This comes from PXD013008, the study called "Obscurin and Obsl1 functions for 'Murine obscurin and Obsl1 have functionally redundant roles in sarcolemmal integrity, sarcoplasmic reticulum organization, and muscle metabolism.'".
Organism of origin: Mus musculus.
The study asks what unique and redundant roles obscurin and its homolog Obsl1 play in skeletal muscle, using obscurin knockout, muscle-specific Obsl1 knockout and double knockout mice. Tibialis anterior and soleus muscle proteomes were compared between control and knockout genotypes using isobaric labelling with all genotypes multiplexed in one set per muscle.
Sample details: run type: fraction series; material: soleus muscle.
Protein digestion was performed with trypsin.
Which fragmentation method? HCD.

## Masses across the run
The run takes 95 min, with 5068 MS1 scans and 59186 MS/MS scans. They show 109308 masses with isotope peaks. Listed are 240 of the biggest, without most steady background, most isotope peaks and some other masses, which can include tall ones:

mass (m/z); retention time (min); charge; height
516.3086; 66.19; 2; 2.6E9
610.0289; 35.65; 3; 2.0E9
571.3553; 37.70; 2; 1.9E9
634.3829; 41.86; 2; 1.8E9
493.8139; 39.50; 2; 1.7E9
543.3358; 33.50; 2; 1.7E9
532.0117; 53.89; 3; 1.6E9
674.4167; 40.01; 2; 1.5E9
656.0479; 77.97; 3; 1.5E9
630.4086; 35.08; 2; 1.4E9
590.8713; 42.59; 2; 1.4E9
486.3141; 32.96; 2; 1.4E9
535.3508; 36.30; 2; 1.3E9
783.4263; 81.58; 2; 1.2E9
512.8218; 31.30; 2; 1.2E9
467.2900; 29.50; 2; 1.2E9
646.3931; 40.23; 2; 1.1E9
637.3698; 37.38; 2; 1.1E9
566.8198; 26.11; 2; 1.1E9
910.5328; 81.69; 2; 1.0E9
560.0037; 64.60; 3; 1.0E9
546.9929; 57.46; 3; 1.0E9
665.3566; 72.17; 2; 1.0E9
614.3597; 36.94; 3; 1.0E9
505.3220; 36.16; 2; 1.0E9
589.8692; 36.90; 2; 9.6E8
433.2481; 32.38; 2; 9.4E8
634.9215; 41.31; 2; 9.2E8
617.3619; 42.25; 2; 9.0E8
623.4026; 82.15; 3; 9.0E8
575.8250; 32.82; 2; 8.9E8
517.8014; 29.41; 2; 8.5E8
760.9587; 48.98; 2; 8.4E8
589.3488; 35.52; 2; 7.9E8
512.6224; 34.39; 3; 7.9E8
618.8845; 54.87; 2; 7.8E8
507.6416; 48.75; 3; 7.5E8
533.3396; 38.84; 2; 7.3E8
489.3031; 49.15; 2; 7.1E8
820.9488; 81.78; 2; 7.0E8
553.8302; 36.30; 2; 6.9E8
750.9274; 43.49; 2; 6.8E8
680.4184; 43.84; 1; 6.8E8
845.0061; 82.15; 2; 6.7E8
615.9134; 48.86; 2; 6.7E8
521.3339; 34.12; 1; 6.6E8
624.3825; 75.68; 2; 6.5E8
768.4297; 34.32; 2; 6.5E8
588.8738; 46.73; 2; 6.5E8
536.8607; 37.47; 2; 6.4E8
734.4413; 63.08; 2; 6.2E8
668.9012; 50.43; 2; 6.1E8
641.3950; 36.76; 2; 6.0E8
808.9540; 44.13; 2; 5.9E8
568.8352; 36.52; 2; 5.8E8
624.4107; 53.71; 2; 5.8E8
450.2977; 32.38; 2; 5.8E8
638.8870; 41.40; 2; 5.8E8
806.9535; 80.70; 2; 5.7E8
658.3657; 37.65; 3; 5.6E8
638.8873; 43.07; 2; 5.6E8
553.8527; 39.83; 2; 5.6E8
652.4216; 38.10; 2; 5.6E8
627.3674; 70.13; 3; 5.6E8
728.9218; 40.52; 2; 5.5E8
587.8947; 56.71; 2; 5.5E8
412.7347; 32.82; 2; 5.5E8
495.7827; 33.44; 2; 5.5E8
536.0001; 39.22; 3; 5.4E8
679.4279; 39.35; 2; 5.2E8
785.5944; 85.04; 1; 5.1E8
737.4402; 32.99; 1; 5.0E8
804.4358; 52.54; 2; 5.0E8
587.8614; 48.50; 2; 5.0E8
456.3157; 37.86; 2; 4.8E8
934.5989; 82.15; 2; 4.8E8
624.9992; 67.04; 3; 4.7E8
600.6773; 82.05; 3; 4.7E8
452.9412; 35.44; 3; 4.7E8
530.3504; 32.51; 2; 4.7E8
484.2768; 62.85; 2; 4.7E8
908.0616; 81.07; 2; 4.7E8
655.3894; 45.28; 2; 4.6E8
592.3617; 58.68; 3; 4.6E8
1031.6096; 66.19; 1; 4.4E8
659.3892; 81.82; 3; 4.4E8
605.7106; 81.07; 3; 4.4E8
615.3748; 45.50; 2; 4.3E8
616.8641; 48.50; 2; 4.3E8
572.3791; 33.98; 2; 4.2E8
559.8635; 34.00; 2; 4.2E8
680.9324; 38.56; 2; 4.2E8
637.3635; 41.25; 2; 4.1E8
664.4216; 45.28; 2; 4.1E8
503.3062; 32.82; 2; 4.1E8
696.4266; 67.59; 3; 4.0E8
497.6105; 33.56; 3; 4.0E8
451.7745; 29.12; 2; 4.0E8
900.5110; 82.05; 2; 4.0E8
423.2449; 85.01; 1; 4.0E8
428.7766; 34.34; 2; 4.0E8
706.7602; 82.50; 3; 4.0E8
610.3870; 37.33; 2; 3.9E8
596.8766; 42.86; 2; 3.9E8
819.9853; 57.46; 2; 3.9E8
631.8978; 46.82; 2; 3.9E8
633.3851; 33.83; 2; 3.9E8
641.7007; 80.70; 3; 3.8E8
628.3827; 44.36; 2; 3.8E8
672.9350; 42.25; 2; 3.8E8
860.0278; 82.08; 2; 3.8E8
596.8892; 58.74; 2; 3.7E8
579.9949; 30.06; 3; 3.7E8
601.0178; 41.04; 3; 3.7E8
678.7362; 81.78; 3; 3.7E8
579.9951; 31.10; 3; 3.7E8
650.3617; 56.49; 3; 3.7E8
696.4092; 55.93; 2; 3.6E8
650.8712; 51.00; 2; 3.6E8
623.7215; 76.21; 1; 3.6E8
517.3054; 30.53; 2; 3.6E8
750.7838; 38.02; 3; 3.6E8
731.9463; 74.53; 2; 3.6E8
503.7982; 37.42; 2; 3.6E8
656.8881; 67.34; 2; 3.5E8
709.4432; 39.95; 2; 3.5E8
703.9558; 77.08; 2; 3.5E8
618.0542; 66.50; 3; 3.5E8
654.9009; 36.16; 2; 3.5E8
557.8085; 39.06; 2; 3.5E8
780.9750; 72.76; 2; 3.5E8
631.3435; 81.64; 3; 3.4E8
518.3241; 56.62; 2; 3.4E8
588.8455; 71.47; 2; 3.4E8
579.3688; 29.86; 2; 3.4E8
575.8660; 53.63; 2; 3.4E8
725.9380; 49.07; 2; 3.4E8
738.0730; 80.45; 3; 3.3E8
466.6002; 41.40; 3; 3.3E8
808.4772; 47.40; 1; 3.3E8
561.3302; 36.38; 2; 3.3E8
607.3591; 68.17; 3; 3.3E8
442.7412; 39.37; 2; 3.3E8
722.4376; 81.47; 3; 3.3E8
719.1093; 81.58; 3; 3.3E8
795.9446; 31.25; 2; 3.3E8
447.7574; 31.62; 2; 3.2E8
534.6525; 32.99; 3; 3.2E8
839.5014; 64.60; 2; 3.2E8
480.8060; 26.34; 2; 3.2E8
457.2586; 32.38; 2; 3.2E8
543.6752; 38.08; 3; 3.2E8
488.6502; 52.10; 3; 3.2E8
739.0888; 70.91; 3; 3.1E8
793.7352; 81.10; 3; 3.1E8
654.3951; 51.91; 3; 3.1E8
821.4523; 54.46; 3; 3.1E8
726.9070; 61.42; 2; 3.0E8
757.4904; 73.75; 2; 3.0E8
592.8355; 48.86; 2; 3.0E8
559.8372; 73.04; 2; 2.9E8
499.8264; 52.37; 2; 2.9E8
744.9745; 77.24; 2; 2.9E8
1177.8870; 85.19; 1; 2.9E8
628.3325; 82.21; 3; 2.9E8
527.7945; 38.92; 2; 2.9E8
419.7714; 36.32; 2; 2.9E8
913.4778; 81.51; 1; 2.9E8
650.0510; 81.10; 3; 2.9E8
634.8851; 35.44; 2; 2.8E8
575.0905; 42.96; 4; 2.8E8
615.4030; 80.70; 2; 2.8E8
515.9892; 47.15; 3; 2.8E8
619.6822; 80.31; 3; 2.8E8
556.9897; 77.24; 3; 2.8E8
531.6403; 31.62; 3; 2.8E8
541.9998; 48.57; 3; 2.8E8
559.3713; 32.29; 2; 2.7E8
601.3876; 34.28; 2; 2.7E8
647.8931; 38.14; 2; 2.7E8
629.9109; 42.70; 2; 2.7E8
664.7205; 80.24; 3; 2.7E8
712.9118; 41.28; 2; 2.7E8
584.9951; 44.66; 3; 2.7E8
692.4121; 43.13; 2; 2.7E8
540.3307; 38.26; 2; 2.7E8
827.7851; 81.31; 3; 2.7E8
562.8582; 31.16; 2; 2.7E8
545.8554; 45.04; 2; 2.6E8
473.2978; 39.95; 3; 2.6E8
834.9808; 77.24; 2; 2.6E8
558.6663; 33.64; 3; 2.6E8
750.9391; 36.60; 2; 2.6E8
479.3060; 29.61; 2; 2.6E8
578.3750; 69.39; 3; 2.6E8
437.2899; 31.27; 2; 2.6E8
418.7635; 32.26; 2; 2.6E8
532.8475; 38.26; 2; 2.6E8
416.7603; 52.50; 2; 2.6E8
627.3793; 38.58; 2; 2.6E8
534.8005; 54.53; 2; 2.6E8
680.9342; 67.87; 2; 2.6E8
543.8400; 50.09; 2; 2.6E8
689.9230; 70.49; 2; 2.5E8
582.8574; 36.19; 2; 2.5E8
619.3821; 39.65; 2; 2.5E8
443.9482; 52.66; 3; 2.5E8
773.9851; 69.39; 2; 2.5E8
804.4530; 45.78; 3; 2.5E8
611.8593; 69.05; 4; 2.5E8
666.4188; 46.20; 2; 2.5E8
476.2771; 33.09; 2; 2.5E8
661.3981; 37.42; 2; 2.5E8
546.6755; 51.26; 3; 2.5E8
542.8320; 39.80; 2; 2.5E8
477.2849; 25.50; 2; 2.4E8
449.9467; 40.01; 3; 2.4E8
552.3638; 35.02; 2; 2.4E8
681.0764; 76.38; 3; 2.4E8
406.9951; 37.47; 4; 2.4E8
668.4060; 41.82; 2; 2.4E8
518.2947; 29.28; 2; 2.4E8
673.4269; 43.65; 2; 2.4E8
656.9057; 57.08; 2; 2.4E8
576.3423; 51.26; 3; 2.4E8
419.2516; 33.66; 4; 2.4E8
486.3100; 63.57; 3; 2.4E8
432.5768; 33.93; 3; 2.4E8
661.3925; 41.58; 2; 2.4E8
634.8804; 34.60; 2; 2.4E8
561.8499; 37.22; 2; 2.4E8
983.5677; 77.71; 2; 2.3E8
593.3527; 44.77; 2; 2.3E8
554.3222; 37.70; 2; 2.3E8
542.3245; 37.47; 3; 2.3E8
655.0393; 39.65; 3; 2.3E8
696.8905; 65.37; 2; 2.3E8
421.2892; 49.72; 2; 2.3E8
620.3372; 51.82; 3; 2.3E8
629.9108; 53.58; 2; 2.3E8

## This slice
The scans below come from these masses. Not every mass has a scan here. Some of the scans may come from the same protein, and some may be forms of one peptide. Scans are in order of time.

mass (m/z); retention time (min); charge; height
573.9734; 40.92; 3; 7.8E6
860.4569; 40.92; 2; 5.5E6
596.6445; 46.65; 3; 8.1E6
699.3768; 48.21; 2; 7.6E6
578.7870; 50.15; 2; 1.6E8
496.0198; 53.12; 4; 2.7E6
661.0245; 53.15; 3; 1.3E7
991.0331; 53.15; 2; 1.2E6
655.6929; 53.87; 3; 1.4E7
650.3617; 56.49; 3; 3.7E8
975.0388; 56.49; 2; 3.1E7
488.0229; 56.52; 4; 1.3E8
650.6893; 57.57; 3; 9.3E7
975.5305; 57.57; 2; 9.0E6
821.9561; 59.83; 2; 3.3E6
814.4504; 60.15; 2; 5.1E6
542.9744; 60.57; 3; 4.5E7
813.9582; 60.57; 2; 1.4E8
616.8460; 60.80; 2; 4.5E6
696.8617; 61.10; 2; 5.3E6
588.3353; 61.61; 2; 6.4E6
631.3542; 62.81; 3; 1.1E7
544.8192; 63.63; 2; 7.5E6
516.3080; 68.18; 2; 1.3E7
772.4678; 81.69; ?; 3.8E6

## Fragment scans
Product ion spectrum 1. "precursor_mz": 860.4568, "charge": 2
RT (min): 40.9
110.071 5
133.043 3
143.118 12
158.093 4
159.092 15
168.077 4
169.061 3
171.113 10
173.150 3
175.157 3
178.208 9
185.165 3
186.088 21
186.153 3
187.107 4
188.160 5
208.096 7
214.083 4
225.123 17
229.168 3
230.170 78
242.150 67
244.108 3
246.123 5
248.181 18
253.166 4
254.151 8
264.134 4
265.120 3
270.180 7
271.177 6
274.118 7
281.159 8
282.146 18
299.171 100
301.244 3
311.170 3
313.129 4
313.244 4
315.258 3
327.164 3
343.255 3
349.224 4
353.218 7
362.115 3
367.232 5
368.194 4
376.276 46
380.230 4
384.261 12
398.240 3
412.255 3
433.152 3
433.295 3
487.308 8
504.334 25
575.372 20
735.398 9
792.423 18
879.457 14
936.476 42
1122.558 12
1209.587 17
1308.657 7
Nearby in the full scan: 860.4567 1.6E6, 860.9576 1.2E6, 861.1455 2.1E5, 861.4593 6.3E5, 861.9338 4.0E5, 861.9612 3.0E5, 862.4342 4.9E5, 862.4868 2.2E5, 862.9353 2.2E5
Leading candidate: LQGIVSWGSGC[+57.0215]AQK[+229.1629]
Estimated confidence: 99%
Fragment annotation: 133.043 is imm. C(cam), 143.118 is internal GI-CO, 158.093 is internal QG-CO, 159.092 is imm. W, 171.113 is internal GI, 186.088 is internal QG, 187.107 is internal VS, 225.123 is b2-NH3, 230.170 is intact tag, 242.150 is b2, 244.108 is internal WG, 246.123 is internal SW-CO, 270.180 is internal GIV, 271.177 is a3, 274.118 is internal SW, 281.159 is b3-H2O, 282.146 is b3-NH3, 299.171 is b3, 362.115 is internal GSGC[+57.0215], 376.276 is y1, 384.261 is a4, 398.240 is internal QGIV, 412.255 is b4, 487.308 is y2-NH3, 504.334 is y2, 575.372 is y3, 735.398 is y4, 792.423 is y5, 879.457 is y6, 936.476 is y7, 1122.558 is y8, 1209.587 is y9, 1308.657 is y10

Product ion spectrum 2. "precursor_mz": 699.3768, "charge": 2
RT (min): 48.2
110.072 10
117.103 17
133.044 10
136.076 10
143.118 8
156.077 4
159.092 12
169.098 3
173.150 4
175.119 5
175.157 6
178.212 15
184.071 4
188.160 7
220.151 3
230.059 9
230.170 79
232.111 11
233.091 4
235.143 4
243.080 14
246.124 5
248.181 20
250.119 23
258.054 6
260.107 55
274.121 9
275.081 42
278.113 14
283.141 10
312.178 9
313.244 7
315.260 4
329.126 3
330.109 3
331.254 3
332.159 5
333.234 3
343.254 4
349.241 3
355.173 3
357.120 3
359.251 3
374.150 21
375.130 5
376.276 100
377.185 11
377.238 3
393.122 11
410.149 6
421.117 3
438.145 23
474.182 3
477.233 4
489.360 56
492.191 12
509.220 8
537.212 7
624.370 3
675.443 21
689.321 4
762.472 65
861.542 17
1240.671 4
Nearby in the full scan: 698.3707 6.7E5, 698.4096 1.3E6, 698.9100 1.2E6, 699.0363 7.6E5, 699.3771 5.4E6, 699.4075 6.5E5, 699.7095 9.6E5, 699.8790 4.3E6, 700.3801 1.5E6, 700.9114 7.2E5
Leading candidate: VC[+57.0215]NYVSWIK[+229.1629]
Estimated confidence: 99%
Fragment annotation: 133.044 is imm. C(cam), 136.076 is imm. Y, 159.092 is imm. W, 230.170 is intact tag, 232.111 is a2, 246.124 is internal SW-CO, 250.119 is internal NY-CO, 260.107 is b2, 274.121 is internal SW, 275.081 is internal C[+57.0215]N, 278.113 is internal NY, 357.120 is b3-NH3, 359.251 is y1-NH3, 374.150 is b3, 376.276 is y1, 377.185 is internal NYV, 438.145 is internal C[+57.0215]NY, 489.360 is y2, 509.220 is a4, 537.212 is b4, 675.443 is y3, 762.472 is y4, 861.542 is y5

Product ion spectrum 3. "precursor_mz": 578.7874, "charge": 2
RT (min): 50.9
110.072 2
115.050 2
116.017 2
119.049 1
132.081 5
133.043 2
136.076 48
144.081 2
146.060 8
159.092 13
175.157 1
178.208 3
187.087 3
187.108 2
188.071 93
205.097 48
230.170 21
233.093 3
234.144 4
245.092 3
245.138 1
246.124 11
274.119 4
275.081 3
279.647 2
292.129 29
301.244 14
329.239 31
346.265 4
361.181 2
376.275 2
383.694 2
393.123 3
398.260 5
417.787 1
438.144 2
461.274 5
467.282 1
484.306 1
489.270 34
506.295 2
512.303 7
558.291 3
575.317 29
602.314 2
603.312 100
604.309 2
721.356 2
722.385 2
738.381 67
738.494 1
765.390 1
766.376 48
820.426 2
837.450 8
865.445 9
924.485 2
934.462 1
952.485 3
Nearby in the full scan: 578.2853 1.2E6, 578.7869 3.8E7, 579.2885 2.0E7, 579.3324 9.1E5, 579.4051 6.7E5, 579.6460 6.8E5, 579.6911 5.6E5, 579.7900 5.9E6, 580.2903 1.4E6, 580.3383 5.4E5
Leading candidate: [+229.1629]-VC[+57.0215]NYVSW
Estimated confidence: 99%
Fragment annotation: 133.043 is imm. C(cam), 136.076 is imm. Y, 159.092 is imm. W, 187.087 is y1-H2O, 187.108 is internal VS, 205.097 is y1, 230.170 is intact tag, 274.119 is y2-H2O, 275.081 is internal C[+57.0215]N, 292.129 is y2, 301.244 is a1, 329.239 is b1, 438.144 is internal C[+57.0215]NY, 461.274 is a2, 489.270 is b2, 575.317 is a3, 603.312 is b3, 738.381 is a4, 766.376 is b4, 837.450 is a5, 865.445 is b5, 924.485 is a6, 934.462 is b6-H2O, 952.485 is b6

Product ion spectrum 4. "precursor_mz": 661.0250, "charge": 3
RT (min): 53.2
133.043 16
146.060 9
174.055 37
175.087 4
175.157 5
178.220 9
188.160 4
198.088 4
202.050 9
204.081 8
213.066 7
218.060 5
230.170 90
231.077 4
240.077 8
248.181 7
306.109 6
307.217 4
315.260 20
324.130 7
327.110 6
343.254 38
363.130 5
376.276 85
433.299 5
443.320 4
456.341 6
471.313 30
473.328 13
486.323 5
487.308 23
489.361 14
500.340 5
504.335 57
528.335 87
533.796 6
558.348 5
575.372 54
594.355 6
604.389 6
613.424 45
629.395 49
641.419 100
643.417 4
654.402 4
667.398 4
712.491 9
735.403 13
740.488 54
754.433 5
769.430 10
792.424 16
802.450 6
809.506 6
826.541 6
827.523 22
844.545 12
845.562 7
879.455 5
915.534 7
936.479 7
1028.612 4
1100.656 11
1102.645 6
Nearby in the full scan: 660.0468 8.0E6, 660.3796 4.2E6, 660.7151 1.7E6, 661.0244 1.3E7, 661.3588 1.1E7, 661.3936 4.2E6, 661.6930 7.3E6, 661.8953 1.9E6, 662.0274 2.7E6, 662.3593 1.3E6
Compared with scan 1, this peptide measures about 261.15 Da heavier. Shared peaks include scan 1's y1, y2, y3, y4, y5, y6 and y7.
Leading candidate: [+229.1629]-LQGIVSW[+31.9898]GSGC[+57.0215]AQK[+229.1629]
Estimated confidence: 90%
Fragment annotation: 133.043 is imm. C(cam), 218.060 is internal GC[+57.0215], 230.170 is intact tag, 306.109 is internal SW[+31.9898], 315.260 is a1, 343.254 is b1, 363.130 is internal SW[+31.9898]G, 376.276 is y1, 443.320 is a2, 471.313 is b2, 486.323 is y2-H2O, 487.308 is y2-NH3, 500.340 is a3, 504.335 is y2, 528.335 is b3, 558.348 is y3-NH3, 575.372 is y3, 613.424 is a4, 641.419 is b4, 712.491 is a5, 735.403 is y4, 740.488 is b5, 792.424 is y5, 809.506 is b6-H2O, 827.523 is b6, 879.455 is y6, 936.479 is y7

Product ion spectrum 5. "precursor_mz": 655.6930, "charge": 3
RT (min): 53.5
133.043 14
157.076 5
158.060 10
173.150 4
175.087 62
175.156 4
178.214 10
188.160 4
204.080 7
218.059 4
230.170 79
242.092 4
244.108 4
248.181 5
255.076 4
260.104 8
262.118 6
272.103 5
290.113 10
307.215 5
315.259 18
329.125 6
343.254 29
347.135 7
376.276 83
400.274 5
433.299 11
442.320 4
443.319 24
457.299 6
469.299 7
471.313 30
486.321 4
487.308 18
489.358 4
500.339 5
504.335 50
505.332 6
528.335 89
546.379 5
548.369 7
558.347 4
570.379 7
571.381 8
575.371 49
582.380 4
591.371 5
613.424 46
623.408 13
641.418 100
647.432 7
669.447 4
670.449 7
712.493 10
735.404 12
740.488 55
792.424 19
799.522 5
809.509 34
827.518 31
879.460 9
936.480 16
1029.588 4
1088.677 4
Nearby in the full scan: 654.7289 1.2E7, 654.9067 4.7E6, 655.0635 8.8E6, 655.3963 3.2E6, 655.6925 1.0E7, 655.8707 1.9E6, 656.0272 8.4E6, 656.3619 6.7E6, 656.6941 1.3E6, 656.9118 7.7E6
Compared with scan 1, the neutral mass is about 245.16 Da heavier. The peaks in common include scan 1's y1, y2, y3, y4, y5, y6 and y7.
Leading candidate: [+229.1629]-LQGIVSW[+15.9949]GSGC[+57.0215]AQK[+229.1629]
Estimated confidence: 90%
Fragment annotation: 133.043 is imm. C(cam), 218.059 is internal GC[+57.0215], 230.170 is intact tag, 260.104 is internal W[+15.9949]G, 262.118 is internal SW[+15.9949]-CO, 272.103 is internal SW[+15.9949]-H2O, 290.113 is internal SW[+15.9949], 315.259 is a1, 329.125 is internal SW[+15.9949]G-H2O, 343.254 is b1, 347.135 is internal SW[+15.9949]G, 376.276 is y1, 443.319 is a2, 471.313 is b2, 486.321 is y2-H2O, 487.308 is y2-NH3, 500.339 is a3, 504.335 is y2, 528.335 is b3, 558.347 is y3-NH3, 575.371 is y3, 613.424 is a4, 623.408 is b4-H2O, 641.418 is b4, 712.493 is a5, 735.404 is y4, 740.488 is b5, 792.424 is y5, 799.522 is a6, 809.509 is b6-H2O, 827.518 is b6, 879.460 is y6, 936.480 is y7, 1029.588 is b7

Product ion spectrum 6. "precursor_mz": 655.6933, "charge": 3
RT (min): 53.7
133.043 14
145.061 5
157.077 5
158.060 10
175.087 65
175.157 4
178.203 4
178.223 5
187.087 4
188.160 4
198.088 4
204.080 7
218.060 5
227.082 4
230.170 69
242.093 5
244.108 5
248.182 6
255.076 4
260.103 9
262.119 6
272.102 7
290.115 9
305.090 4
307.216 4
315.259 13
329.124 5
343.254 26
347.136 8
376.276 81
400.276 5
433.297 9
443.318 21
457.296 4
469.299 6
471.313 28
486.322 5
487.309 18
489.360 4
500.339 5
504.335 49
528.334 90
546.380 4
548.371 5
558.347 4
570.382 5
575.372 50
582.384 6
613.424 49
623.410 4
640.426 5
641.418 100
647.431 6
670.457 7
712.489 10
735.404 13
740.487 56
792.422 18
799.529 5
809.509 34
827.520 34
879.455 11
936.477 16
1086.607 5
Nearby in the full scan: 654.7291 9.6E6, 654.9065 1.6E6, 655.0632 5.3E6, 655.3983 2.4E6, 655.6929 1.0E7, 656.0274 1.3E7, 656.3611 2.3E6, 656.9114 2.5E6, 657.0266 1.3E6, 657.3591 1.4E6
Same precursor as scan 5 and at about the same time. Shared peaks include that scan's b6, y1, y2, y3, y4, y5, y6 and y7.
Leading candidate: [+229.1629]-LQGIVSW[+15.9949]GSGC[+57.0215]AQK[+229.1629]
Estimated confidence: 90%
Fragment annotation: 133.043 is imm. C(cam), 145.061 is internal GS, 218.060 is internal GC[+57.0215], 230.170 is intact tag, 260.103 is internal W[+15.9949]G, 262.119 is internal SW[+15.9949]-CO, 272.102 is internal SW[+15.9949]-H2O, 290.115 is internal SW[+15.9949], 305.090 is internal SGC[+57.0215], 315.259 is a1, 329.124 is internal SW[+15.9949]G-H2O, 343.254 is b1, 347.136 is internal SW[+15.9949]G, 376.276 is y1, 443.318 is a2, 471.313 is b2, 486.322 is y2-H2O, 487.309 is y2-NH3, 500.339 is a3, 504.335 is y2, 528.334 is b3, 558.347 is y3-NH3, 575.372 is y3, 613.424 is a4, 623.410 is b4-H2O, 641.418 is b4, 712.489 is a5, 735.404 is y4, 740.487 is b5, 792.422 is y5, 799.529 is a6, 809.509 is b6-H2O, 827.520 is b6, 879.455 is y6, 936.477 is y7, 1086.607 is b8

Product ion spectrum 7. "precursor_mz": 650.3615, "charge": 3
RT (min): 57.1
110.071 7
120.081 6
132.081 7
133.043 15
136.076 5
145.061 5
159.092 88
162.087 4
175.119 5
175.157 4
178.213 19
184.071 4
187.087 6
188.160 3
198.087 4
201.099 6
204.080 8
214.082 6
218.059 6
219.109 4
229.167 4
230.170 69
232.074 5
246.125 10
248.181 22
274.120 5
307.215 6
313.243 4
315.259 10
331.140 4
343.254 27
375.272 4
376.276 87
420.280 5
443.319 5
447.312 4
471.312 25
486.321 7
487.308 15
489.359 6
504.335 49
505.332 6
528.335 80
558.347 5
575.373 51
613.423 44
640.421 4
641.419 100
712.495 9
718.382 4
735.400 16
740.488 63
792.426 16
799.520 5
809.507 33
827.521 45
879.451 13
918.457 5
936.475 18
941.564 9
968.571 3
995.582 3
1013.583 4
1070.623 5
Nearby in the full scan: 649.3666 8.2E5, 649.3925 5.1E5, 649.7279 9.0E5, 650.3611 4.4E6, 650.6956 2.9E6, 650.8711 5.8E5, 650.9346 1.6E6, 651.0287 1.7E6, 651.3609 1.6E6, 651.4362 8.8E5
Relative to scan 1, this peptide measures about 229.16 Da heavier. The peaks in common include that scan's y1, y2, y3, y4, y5, y6 and y7. Shifted by that mass: scan 1's b2 to 471.312, b3 to 528.335, b4 to 641.419.
Leading candidate: [+229.1629]-LQGIVSWGSGC[+57.0215]AQK[+229.1629]
Estimated confidence: 99%
Fragment annotation: 133.043 is imm. C(cam), 145.061 is internal GS, 159.092 is imm. W, 204.080 is internal C[+57.0215]A-CO, 218.059 is internal GC[+57.0215], 230.170 is intact tag, 232.074 is internal C[+57.0215]A, 246.125 is internal SW-CO, 274.120 is internal SW, 315.259 is a1, 331.140 is internal SWG, 343.254 is b1, 376.276 is y1, 443.319 is a2, 471.312 is b2, 486.321 is y2-H2O, 487.308 is y2-NH3, 504.335 is y2, 528.335 is b3, 558.347 is y3-NH3, 575.373 is y3, 613.423 is a4, 641.419 is b4, 712.495 is a5, 718.382 is y4-NH3, 735.400 is y4, 740.488 is b5, 792.426 is y5, 799.520 is a6, 809.507 is b6-H2O, 827.521 is b6, 879.451 is y6, 918.457 is y7-H2O, 936.475 is y7, 995.582 is b7-H2O, 1070.623 is b8

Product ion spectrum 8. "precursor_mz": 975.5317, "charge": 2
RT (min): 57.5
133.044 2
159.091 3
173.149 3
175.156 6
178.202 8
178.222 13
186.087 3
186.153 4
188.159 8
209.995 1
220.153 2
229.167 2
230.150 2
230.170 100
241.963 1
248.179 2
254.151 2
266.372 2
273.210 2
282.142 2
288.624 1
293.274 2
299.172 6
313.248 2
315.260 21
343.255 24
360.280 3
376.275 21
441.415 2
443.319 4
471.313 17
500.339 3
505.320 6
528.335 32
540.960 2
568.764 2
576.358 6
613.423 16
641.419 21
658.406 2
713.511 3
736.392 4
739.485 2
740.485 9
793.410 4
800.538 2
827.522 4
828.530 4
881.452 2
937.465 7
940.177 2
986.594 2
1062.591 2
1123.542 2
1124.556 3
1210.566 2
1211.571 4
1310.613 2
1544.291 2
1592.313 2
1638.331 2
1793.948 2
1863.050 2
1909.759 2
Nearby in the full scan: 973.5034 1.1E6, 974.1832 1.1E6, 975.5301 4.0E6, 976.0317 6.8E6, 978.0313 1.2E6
Compared with scan 7, this peptide measures about 0.99 Da heavier. The peaks in common include scan 7's b1, b2, b3, b4, b5, b6 and y1. Moved by the same mass: that scan's y2 to 505.320, y3 to 576.358, y4 to 736.392, y5 to 793.410, y7 to 937.465.
Leading candidate: [+229.1629]-LQGIVSWGSGC[+57.0215]AQ[+0.9840]K[+229.1629]
Estimated confidence: 99%
Fragment annotation: 133.044 is imm. C(cam), 159.091 is imm. W, 186.087 is internal QG, 230.170 is intact tag, 299.172 is internal QGI, 315.260 is a1, 343.255 is b1, 376.275 is y1, 443.319 is a2, 471.313 is b2, 500.339 is a3, 505.320 is y2, 528.335 is b3, 576.358 is y3, 613.423 is a4, 641.419 is b4, 736.392 is y4, 740.485 is b5, 793.410 is y5, 827.522 is b6, 937.465 is y7, 1123.542 is y8, 1210.566 is y9

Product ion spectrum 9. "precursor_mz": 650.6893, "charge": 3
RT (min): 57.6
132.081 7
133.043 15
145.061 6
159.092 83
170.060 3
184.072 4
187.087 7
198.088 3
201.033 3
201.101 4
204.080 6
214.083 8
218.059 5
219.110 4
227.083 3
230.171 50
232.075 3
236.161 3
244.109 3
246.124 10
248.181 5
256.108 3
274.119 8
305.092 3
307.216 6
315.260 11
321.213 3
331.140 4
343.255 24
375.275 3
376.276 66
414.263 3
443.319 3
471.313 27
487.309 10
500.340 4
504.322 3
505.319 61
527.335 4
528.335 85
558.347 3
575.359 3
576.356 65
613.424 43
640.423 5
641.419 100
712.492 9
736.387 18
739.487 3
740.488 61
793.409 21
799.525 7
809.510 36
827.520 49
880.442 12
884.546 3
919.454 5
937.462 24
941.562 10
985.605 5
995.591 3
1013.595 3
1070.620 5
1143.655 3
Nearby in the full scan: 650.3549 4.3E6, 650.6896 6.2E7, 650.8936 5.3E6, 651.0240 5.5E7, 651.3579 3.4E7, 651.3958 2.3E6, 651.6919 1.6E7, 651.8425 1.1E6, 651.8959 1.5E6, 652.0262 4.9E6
The same neutral mass as scan 8, in a different charge state and at about the same time. The peaks in common include scan 8's b5, b6, y1, y2, y3, y4, y5 and y7.
Leading candidate: [+229.1629]-LQGIVSWGSGC[+57.0215]AQ[+0.9840]K[+229.1629]
Estimated confidence: 99%
Fragment annotation: 133.043 is imm. C(cam), 145.061 is internal GS, 159.092 is imm. W, 204.080 is internal C[+57.0215]A-CO, 218.059 is internal GC[+57.0215], 230.171 is intact tag, 232.075 is internal C[+57.0215]A, 244.109 is internal WG, 246.124 is internal SW-CO, 256.108 is internal SW-H2O, 274.119 is internal SW, 305.092 is internal SGC[+57.0215], 315.260 is a1, 331.140 is internal SWG, 343.255 is b1, 376.276 is y1, 443.319 is a2, 471.313 is b2, 487.309 is y2-H2O, 500.340 is a3, 505.319 is y2, 528.335 is b3, 558.347 is y3-H2O, 576.356 is y3, 613.424 is a4, 641.419 is b4, 712.492 is a5, 736.387 is y4, 740.488 is b5, 793.409 is y5, 799.525 is a6, 809.510 is b6-H2O, 827.520 is b6, 880.442 is y6, 919.454 is y7-H2O, 937.462 is y7, 985.605 is a7, 995.591 is b7-H2O, 1013.595 is b7, 1070.620 is b8

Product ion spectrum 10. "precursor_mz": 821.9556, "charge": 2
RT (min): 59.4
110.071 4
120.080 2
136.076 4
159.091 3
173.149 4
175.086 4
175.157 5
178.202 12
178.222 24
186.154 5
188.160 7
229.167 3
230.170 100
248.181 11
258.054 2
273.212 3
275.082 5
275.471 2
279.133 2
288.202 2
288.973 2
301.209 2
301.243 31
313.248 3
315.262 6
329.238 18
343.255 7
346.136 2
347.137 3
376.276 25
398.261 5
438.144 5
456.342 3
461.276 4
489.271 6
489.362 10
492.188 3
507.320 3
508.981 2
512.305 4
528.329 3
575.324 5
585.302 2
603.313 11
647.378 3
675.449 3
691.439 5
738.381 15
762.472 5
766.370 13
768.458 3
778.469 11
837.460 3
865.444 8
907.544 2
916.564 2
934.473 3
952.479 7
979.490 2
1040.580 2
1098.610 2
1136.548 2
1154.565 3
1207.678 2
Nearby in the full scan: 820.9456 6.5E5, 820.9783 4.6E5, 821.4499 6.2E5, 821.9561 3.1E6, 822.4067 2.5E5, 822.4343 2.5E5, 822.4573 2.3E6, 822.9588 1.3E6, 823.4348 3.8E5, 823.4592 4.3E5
Relative to scan 3, the neutral mass is about 486.34 Da heavier. The peaks in common include scan 3's b1, b2, b3, b4, b5 and b6. Shifted by that mass: that scan's y1 to 691.439 (y3 here), y2 to 778.469 (y4 here).
Leading candidate: [+229.1629]-VC[+57.0215]NYVSW[+15.9949]IK[+229.1629]
Estimated confidence: 90%
Fragment annotation: 136.076 is imm. Y, 159.091 is imm. W, 230.170 is intact tag, 301.243 is a1, 329.238 is b1, 376.276 is y1, 438.144 is internal C[+57.0215]NY, 461.276 is a2, 489.271 is b2, 489.362 is y2, 575.324 is a3, 585.302 is b3-H2O, 603.313 is b3, 691.439 is y3, 738.381 is a4, 766.370 is b4, 778.469 is y4, 865.444 is b5, 934.473 is b6-H2O, 952.479 is b6, 1136.548 is b7-H2O, 1154.565 is b7

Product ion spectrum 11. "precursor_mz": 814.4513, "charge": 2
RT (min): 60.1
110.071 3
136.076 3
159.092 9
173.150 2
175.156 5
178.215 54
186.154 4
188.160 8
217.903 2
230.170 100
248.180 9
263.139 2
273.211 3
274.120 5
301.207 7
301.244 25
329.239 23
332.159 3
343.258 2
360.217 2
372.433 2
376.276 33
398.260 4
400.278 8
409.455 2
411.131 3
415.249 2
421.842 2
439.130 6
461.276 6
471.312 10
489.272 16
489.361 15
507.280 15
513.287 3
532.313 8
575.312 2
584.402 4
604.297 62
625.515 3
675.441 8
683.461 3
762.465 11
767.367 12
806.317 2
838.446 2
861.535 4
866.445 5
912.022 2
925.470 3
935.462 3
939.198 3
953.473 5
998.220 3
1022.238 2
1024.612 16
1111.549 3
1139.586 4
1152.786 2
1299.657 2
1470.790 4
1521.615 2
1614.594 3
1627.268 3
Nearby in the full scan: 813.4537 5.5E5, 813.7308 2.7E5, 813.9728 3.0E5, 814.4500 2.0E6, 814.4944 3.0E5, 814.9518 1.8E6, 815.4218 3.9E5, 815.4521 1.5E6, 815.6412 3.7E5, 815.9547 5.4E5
Against scan 2, this peptide measures about 230.15 Da heavier. Shared peaks include that scan's y1, y2, y3, y4 and y5. Moved by the same mass: scan 2's b3 to 604.297, b4 to 767.367.
Leading candidate: [+229.1629]-VC[+57.0215]N[+0.9840]YVSWIK[+229.1629]
Estimated confidence: 99%
Fragment annotation: 136.076 is imm. Y, 159.092 is imm. W, 230.170 is intact tag, 263.139 is internal YV, 274.120 is internal SW, 301.244 is a1, 329.239 is b1, 376.276 is y1, 439.130 is internal C[+57.0215]N[+0.9840]Y, 461.276 is a2, 489.272 is b2, 489.361 is y2, 604.297 is b3, 675.441 is y3, 762.465 is y4, 767.367 is b4, 861.535 is y5, 925.470 is a6, 935.462 is b6-H2O, 953.473 is b6, 1024.612 is y6, 1299.657 is y8

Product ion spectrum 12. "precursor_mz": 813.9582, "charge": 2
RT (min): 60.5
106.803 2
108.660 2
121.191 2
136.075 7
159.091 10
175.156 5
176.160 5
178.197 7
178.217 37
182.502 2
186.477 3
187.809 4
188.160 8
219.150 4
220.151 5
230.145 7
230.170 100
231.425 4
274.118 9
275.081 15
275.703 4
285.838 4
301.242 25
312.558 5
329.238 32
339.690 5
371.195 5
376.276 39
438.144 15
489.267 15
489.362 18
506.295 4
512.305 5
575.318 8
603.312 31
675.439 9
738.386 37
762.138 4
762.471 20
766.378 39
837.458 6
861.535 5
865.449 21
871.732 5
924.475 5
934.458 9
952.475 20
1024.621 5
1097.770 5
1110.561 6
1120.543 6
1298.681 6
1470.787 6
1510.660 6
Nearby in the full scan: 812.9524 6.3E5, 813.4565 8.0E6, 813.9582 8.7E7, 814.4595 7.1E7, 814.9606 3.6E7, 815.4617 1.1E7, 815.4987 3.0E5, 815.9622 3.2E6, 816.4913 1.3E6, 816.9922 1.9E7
Compared with scan 2, the neutral mass is about 229.16 Da heavier. The peaks in common include scan 2's y1, y2, y3, y4 and y5. Moved by the same mass: scan 2's b2 to 489.267, b3 to 603.312, b4 to 766.378.
Leading candidate: [+229.1629]-VC[+57.0215]NYVSWIK[+229.1629]
Estimated confidence: 99%
Fragment annotation: 136.075 is imm. Y, 159.091 is imm. W, 230.170 is intact tag, 274.118 is internal SW, 275.081 is internal C[+57.0215]N, 301.242 is a1, 329.238 is b1, 376.276 is y1, 438.144 is internal C[+57.0215]NY, 489.267 is b2, 489.362 is y2, 575.318 is a3, 603.312 is b3, 675.439 is y3, 738.386 is a4, 762.471 is y4, 766.378 is b4, 861.535 is y5, 865.449 is b5, 924.475 is a6, 934.458 is b6-H2O, 952.475 is b6, 1024.621 is y6, 1120.543 is b7-H2O, 1298.681 is y8

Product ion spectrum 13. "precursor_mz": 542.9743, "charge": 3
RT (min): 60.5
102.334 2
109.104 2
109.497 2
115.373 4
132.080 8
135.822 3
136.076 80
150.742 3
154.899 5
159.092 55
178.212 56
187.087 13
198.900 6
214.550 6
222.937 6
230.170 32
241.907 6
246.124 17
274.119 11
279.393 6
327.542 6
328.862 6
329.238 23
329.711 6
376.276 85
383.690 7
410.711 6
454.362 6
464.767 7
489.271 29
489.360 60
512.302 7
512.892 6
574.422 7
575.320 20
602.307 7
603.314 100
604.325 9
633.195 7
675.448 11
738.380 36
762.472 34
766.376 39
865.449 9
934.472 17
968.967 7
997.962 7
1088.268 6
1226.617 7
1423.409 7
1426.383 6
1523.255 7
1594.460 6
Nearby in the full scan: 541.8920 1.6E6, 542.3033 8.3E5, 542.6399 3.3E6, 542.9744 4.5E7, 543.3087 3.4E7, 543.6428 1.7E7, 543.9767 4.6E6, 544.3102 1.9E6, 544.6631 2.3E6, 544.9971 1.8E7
The same neutral mass as scan 12, at another charge and at about the same time. Shared peaks include that scan's b1, b2, b3, b4, b5, y1, y2 and y4.
Leading candidate: [+229.1629]-VC[+57.0215]NYVSWIK[+229.1629]
Estimated confidence: 99%
Fragment annotation: 136.076 is imm. Y, 159.092 is imm. W, 230.170 is intact tag, 246.124 is internal SW-CO, 274.119 is internal SW, 329.238 is b1, 329.711 is y3-NH3++, 376.276 is y1, 489.271 is b2, 489.360 is y2, 575.320 is a3, 603.314 is b3, 738.380 is a4, 762.472 is y4, 766.376 is b4, 865.449 is b5, 934.472 is b6-H2O

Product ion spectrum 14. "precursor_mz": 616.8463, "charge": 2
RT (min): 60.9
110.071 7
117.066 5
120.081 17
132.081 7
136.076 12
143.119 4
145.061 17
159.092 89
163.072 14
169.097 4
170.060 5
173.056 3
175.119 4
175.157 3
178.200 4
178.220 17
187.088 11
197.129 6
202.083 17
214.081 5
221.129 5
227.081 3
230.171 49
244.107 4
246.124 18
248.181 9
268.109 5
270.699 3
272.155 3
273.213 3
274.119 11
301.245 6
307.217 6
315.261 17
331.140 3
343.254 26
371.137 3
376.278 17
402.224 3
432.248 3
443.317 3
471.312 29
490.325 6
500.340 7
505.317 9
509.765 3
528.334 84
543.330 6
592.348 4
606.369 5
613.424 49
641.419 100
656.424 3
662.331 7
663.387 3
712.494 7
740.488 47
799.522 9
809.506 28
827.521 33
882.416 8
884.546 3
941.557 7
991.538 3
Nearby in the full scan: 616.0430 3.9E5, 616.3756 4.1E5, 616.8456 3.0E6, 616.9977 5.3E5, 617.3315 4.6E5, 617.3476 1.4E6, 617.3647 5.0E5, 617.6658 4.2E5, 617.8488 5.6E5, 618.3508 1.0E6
Relative to scan 7, this peptide measures about 716.38 Da lighter. Shared peaks include that scan's b1, b2, b3, b4, b5 and b6. Moved by the same mass: that scan's y6 to 163.072 (y2 here).
Leading candidate: [+229.1629]-LQGIVSWGSG
Estimated confidence: 99%
Fragment annotation: 145.061 is y2-H2O, 159.092 is imm. W, 163.072 is y2, 202.083 is y3-H2O, 230.171 is intact tag, 244.107 is internal WG, 246.124 is internal SW-CO, 274.119 is internal SW, 315.261 is a1, 331.140 is internal SWG, 343.254 is b1, 443.317 is a2, 471.312 is b2, 500.340 is a3, 528.334 is b3, 613.424 is a4, 641.419 is b4, 712.494 is a5, 740.488 is b5, 799.522 is a6, 809.506 is b6-H2O, 827.521 is b6

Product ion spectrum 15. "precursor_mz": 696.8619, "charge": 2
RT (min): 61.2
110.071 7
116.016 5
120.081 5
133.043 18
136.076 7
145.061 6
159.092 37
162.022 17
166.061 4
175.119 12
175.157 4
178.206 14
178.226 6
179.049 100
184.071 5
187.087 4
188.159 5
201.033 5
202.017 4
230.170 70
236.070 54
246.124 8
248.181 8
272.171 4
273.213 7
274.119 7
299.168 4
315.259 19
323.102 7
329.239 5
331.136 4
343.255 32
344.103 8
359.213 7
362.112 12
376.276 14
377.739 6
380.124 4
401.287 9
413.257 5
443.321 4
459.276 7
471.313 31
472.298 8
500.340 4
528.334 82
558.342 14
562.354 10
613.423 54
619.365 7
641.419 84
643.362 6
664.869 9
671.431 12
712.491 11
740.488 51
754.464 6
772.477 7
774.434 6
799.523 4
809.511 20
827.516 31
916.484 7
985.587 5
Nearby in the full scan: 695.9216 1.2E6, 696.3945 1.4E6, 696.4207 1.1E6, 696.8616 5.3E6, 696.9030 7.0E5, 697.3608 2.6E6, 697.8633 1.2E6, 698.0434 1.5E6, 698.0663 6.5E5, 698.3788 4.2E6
Relative to scan 14, the neutral mass is about 160.03 Da heavier. The peaks in common include scan 14's b1, b2, b3, b4, b5 and b6. Moved by the same mass: that scan's y2 to 323.102 (y3 here).
Leading candidate: [+229.1629]-LQGIVSWGSGC[+57.0215]
Estimated confidence: 99%
Fragment annotation: 133.043 is imm. C(cam), 145.061 is internal GS, 159.092 is imm. W, 179.049 is y1, 230.170 is intact tag, 236.070 is y2, 246.124 is internal SW-CO, 274.119 is internal SW, 315.259 is a1, 323.102 is y3, 343.255 is b1, 362.112 is y4-H2O, 380.124 is y4, 443.321 is a2, 471.313 is b2, 500.340 is a3, 528.334 is b3, 613.423 is a4, 641.419 is b4, 712.491 is a5, 740.488 is b5, 799.523 is a6, 809.511 is b6-H2O, 827.516 is b6

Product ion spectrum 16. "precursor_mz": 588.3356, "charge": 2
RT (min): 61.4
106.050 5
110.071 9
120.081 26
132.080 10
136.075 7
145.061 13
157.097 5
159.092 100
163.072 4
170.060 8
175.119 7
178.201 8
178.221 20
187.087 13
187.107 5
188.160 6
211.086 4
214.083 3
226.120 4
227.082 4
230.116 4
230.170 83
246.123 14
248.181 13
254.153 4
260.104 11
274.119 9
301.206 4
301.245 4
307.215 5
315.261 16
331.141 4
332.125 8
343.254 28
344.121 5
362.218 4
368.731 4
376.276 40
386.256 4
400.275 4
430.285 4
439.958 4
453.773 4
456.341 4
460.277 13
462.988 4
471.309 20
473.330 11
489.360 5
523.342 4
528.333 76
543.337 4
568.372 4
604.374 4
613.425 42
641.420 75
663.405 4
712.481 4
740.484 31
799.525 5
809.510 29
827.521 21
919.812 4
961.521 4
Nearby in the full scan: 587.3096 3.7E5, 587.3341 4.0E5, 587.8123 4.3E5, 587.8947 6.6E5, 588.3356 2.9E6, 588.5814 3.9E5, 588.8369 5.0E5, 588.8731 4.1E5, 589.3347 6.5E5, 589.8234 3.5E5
Relative to scan 14, this peptide measures about 57.02 Da lighter. Shared peaks include that scan's b1, b2, b3, b4, b5 and b6. Shifted by that mass: that scan's y2 to 106.050 (y1 here).
Leading candidate: [+229.1629]-LQGIVSWGS
Estimated confidence: 65%
Other contenders: [+229.1629]-LQGLVSWGS - 15%; [+229.1629]-IQGIVSWGS - 15%
I/L variants: identical fragment masses.
Fragment annotation (top candidate): 106.050 is y1, 145.061 is y2-H2O, 159.092 is imm. W, 163.072 is y2, 187.107 is internal VS, 230.170 is intact tag, 246.123 is internal SW-CO, 274.119 is internal SW, 315.261 is a1, 331.141 is y3-H2O, 343.254 is b1, 471.309 is b2, 528.333 is b3, 613.425 is a4, 641.420 is b4, 740.484 is b5, 799.525 is a6, 809.510 is b6-H2O, 827.521 is b6

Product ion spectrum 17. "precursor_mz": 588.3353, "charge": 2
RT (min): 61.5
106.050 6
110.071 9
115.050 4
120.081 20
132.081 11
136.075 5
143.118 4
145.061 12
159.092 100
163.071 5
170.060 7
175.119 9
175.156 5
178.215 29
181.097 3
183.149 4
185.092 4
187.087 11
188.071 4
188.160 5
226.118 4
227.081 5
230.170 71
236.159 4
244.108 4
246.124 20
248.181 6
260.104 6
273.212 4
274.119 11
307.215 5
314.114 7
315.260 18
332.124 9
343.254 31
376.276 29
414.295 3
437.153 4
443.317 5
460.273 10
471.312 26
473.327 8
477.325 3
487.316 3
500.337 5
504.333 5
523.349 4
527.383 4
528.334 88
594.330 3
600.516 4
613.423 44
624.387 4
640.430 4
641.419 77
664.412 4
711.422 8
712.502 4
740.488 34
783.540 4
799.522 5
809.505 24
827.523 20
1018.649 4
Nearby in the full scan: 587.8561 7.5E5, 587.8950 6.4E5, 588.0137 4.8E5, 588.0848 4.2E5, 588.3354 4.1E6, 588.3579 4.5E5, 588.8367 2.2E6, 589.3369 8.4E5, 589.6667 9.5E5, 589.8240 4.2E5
Against scan 14, this peptide measures about 57.02 Da lighter. Recurring here: scan 14's b1, b2, b3, b4, b5 and b6. Moved by the same mass: scan 14's y2 to 106.050 (y1 here).
Leading candidate: [+229.1629]-LQGIVSWGS
Estimated confidence: 65%
Other contenders: [+229.1629]-LQGLVSWGS - 15%; [+229.1629]-IQGIVSWGS - 15%
I/L variants: identical fragment masses.
Fragment annotation (top candidate): 106.050 is y1, 145.061 is y2-H2O, 159.092 is imm. W, 163.071 is y2, 230.170 is intact tag, 244.108 is internal WG, 246.124 is internal SW-CO, 274.119 is internal SW, 315.260 is a1, 343.254 is b1, 443.317 is a2, 471.312 is b2, 500.337 is a3, 528.334 is b3, 613.423 is a4, 624.387 is b4-NH3, 641.419 is b4, 740.488 is b5, 799.522 is a6, 809.505 is b6-H2O, 827.523 is b6

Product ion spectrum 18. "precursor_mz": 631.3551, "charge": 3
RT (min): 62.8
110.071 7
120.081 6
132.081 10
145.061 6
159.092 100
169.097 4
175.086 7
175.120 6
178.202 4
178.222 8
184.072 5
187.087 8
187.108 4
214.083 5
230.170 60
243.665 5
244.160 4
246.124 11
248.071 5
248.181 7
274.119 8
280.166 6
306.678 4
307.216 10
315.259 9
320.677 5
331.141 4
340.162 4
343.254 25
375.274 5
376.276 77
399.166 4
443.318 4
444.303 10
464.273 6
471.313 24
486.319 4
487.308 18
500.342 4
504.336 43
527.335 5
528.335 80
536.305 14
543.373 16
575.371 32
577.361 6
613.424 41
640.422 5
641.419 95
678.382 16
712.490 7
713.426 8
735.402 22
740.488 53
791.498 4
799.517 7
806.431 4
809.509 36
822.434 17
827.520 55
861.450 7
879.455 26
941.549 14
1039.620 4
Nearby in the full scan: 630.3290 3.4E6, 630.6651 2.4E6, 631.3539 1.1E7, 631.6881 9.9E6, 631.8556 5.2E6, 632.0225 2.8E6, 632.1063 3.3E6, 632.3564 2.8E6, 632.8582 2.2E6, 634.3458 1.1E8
Compared with scan 7, the neutral mass is about 57.02 Da lighter. Shared peaks include scan 7's b2, b3, b4, b5, b6, y1, y2 and y3. Moved by the same mass: that scan's y4 to 678.382, y5 to 735.402, y6 to 822.434, y7 to 879.455.
Leading candidate: [+229.1629]-LQGIVSWGSGCAQK[+229.1629]
Estimated confidence: 99%
Fragment annotation: 145.061 is internal GS, 159.092 is imm. W, 169.097 is internal VS-H2O, 187.108 is internal VS, 230.170 is intact tag, 244.160 is y2-NH3++, 246.124 is internal SW-CO, 248.071 is internal SGC, 274.119 is internal SW, 315.259 is a1, 331.141 is internal SWG, 343.254 is b1, 376.276 is y1, 443.318 is a2, 471.313 is b2, 487.308 is y2-NH3, 500.342 is a3, 504.336 is y2, 528.335 is b3, 575.371 is y3, 613.424 is a4, 641.419 is b4, 678.382 is y4, 712.490 is a5, 735.402 is y5, 740.488 is b5, 809.509 is b6-H2O, 822.434 is y6, 827.520 is b6, 861.450 is y7-H2O, 879.455 is y7

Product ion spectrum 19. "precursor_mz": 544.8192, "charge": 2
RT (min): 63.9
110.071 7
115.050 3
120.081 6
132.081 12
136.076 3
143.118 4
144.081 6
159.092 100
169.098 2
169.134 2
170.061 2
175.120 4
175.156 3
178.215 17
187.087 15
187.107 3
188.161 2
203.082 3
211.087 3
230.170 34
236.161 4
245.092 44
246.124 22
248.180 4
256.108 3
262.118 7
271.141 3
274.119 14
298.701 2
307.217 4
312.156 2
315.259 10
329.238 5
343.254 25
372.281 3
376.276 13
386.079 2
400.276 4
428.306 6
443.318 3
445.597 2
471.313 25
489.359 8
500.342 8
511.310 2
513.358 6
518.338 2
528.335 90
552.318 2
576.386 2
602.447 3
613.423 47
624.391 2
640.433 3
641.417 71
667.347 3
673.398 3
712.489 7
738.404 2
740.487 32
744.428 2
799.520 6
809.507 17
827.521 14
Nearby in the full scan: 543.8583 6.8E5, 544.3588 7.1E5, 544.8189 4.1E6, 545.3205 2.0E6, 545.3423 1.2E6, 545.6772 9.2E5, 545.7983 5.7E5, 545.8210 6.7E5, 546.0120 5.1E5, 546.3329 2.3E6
Relative to scan 14, this peptide measures about 144.05 Da lighter. The peaks in common include scan 14's b1, b2, b3, b4, b5 and b6.
Leading candidate: [+229.1629]-LQGIVSWG
Estimated confidence: 65%
Other contenders: [+229.1629]-LQGLVSWG - 15%; [+229.1629]-IQGIVSWG - 15%
I/L variants: identical fragment masses.
Fragment annotation (top candidate): 159.092 is imm. W, 169.098 is internal VS-H2O, 187.107 is internal VS, 230.170 is intact tag, 246.124 is internal SW-CO, 256.108 is internal SW-H2O, 262.118 is y2, 274.119 is internal SW, 315.259 is a1, 343.254 is b1, 443.318 is a2, 471.313 is b2, 500.342 is a3, 511.310 is b3-NH3, 528.335 is b3, 613.423 is a4, 624.391 is b4-NH3, 641.417 is b4, 712.489 is a5, 740.487 is b5, 799.520 is a6, 809.507 is b6-H2O, 827.521 is b6

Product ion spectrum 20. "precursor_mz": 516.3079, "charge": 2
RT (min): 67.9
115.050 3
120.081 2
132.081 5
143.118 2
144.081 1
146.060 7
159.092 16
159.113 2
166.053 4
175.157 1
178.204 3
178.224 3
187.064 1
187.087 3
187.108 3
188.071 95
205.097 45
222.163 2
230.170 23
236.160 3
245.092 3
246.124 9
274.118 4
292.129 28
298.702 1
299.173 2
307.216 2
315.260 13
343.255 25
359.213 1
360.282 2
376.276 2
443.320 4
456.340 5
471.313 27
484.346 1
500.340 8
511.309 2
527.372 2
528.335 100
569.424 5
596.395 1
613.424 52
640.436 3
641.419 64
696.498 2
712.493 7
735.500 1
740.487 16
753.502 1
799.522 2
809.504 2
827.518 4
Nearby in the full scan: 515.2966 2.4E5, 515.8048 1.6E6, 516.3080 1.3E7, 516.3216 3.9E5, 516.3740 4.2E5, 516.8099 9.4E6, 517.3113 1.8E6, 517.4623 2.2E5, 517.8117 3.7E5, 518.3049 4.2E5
Compared with scan 14, the neutral mass is about 201.08 Da lighter. Shared peaks include scan 14's b1, b2, b3, b4, b5 and b6.
Leading candidate: [+229.1629]-LQGIVSW
Estimated confidence: 65%
Other contenders: [+229.1629]-LQGLVSW - 15%; [+229.1629]-IQGIVSW - 15%
I/L variants: identical fragment masses.
Fragment annotation (top candidate): 159.092 is imm. W, 159.113 is internal VS-CO, 187.087 is y1-H2O, 187.108 is internal VS, 205.097 is y1, 230.170 is intact tag, 274.118 is y2-H2O, 292.129 is y2, 299.173 is internal QGI, 315.260 is a1, 343.255 is b1, 443.320 is a2, 471.313 is b2, 500.340 is a3, 511.309 is b3-NH3, 528.335 is b3, 613.424 is a4, 641.419 is b4, 712.493 is a5, 740.487 is b5, 799.522 is a6, 809.504 is b6-H2O, 827.518 is b6

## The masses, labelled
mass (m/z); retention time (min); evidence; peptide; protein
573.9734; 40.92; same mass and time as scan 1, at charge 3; LQGIVSWGSGC[+57.0215]AQK[+229.1629]; PRSS1 of Bos taurus, a contaminant
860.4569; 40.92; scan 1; LQGIVSWGSGC[+57.0215]AQK[+229.1629]; PRSS1 of Bos taurus, a contaminant
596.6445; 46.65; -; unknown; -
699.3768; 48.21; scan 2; VC[+57.0215]NYVSWIK[+229.1629]; PRSS1 of Bos taurus, a contaminant
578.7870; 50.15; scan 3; [+229.1629]-VC[+57.0215]NYVSW; PRSS1 of Bos taurus, a contaminant
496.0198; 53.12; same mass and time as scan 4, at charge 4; [+229.1629]-LQGIVSW[+31.9898]GSGC[+57.0215]AQK[+229.1629]; PRSS1 of Bos taurus, a contaminant
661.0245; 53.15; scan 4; [+229.1629]-LQGIVSW[+31.9898]GSGC[+57.0215]AQK[+229.1629]; PRSS1 of Bos taurus, a contaminant
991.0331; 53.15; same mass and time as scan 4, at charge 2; [+229.1629]-LQGIVSW[+31.9898]GSGC[+57.0215]AQK[+229.1629]; PRSS1 of Bos taurus, a contaminant
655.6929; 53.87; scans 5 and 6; [+229.1629]-LQGIVSW[+15.9949]GSGC[+57.0215]AQK[+229.1629]; PRSS1 of Bos taurus, a contaminant
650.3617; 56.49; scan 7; [+229.1629]-LQGIVSWGSGC[+57.0215]AQK[+229.1629]; PRSS1 of Bos taurus, a contaminant
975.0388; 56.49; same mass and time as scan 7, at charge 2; [+229.1629]-LQGIVSWGSGC[+57.0215]AQK[+229.1629]; PRSS1 of Bos taurus, a contaminant
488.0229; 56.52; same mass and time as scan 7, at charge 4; [+229.1629]-LQGIVSWGSGC[+57.0215]AQK[+229.1629]; PRSS1 of Bos taurus, a contaminant
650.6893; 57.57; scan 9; [+229.1629]-LQGIVSWGSGC[+57.0215]AQ[+0.9840]K[+229.1629]; PRSS1 of Bos taurus, a contaminant
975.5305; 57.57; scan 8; [+229.1629]-LQGIVSWGSGC[+57.0215]AQ[+0.9840]K[+229.1629]; PRSS1 of Bos taurus, a contaminant
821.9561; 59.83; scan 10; [+229.1629]-VC[+57.0215]NYVSW[+15.9949]IK[+229.1629]; PRSS1 of Bos taurus, a contaminant
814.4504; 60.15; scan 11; [+229.1629]-VC[+57.0215]N[+0.9840]YVSWIK[+229.1629]; PRSS1 of Bos taurus, a contaminant
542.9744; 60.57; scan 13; [+229.1629]-VC[+57.0215]NYVSWIK[+229.1629]; PRSS1 of Bos taurus, a contaminant
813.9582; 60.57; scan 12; [+229.1629]-VC[+57.0215]NYVSWIK[+229.1629]; PRSS1 of Bos taurus, a contaminant
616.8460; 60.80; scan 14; [+229.1629]-LQGIVSWGSG; PRSS1 of Bos taurus, a contaminant
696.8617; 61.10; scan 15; [+229.1629]-LQGIVSWGSGC[+57.0215]; PRSS1 of Bos taurus, a contaminant
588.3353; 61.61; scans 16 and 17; [+229.1629]-LQGIVSWGS (I or L uncertain); PRSS1 of Bos taurus, a contaminant
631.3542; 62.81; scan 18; [+229.1629]-LQGIVSWGSGCAQK[+229.1629]; PRSS1 of Bos taurus, a contaminant
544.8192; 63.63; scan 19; [+229.1629]-LQGIVSWG (I or L uncertain); PRSS1 of Bos taurus (or a close relative), a contaminant
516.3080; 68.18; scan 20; [+229.1629]-LQGIVSW (I or L uncertain); PRSS1 of Bos taurus (or a close relative), a contaminant
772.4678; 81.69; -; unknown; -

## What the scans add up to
- Scans 1, 2, 3, 4, 5, 6, 7, 8, 9, 10, 11, 12, 13, 14, 15, 16, 17, 18, 19 and 20: 8 peptides of Serine protease 1 (PRSS1, P00760, Bos taurus), a common contaminant. These scans cover residues 210-223 and 232-240 of its 246 residues. 2 of the peptides could also come from a close relative.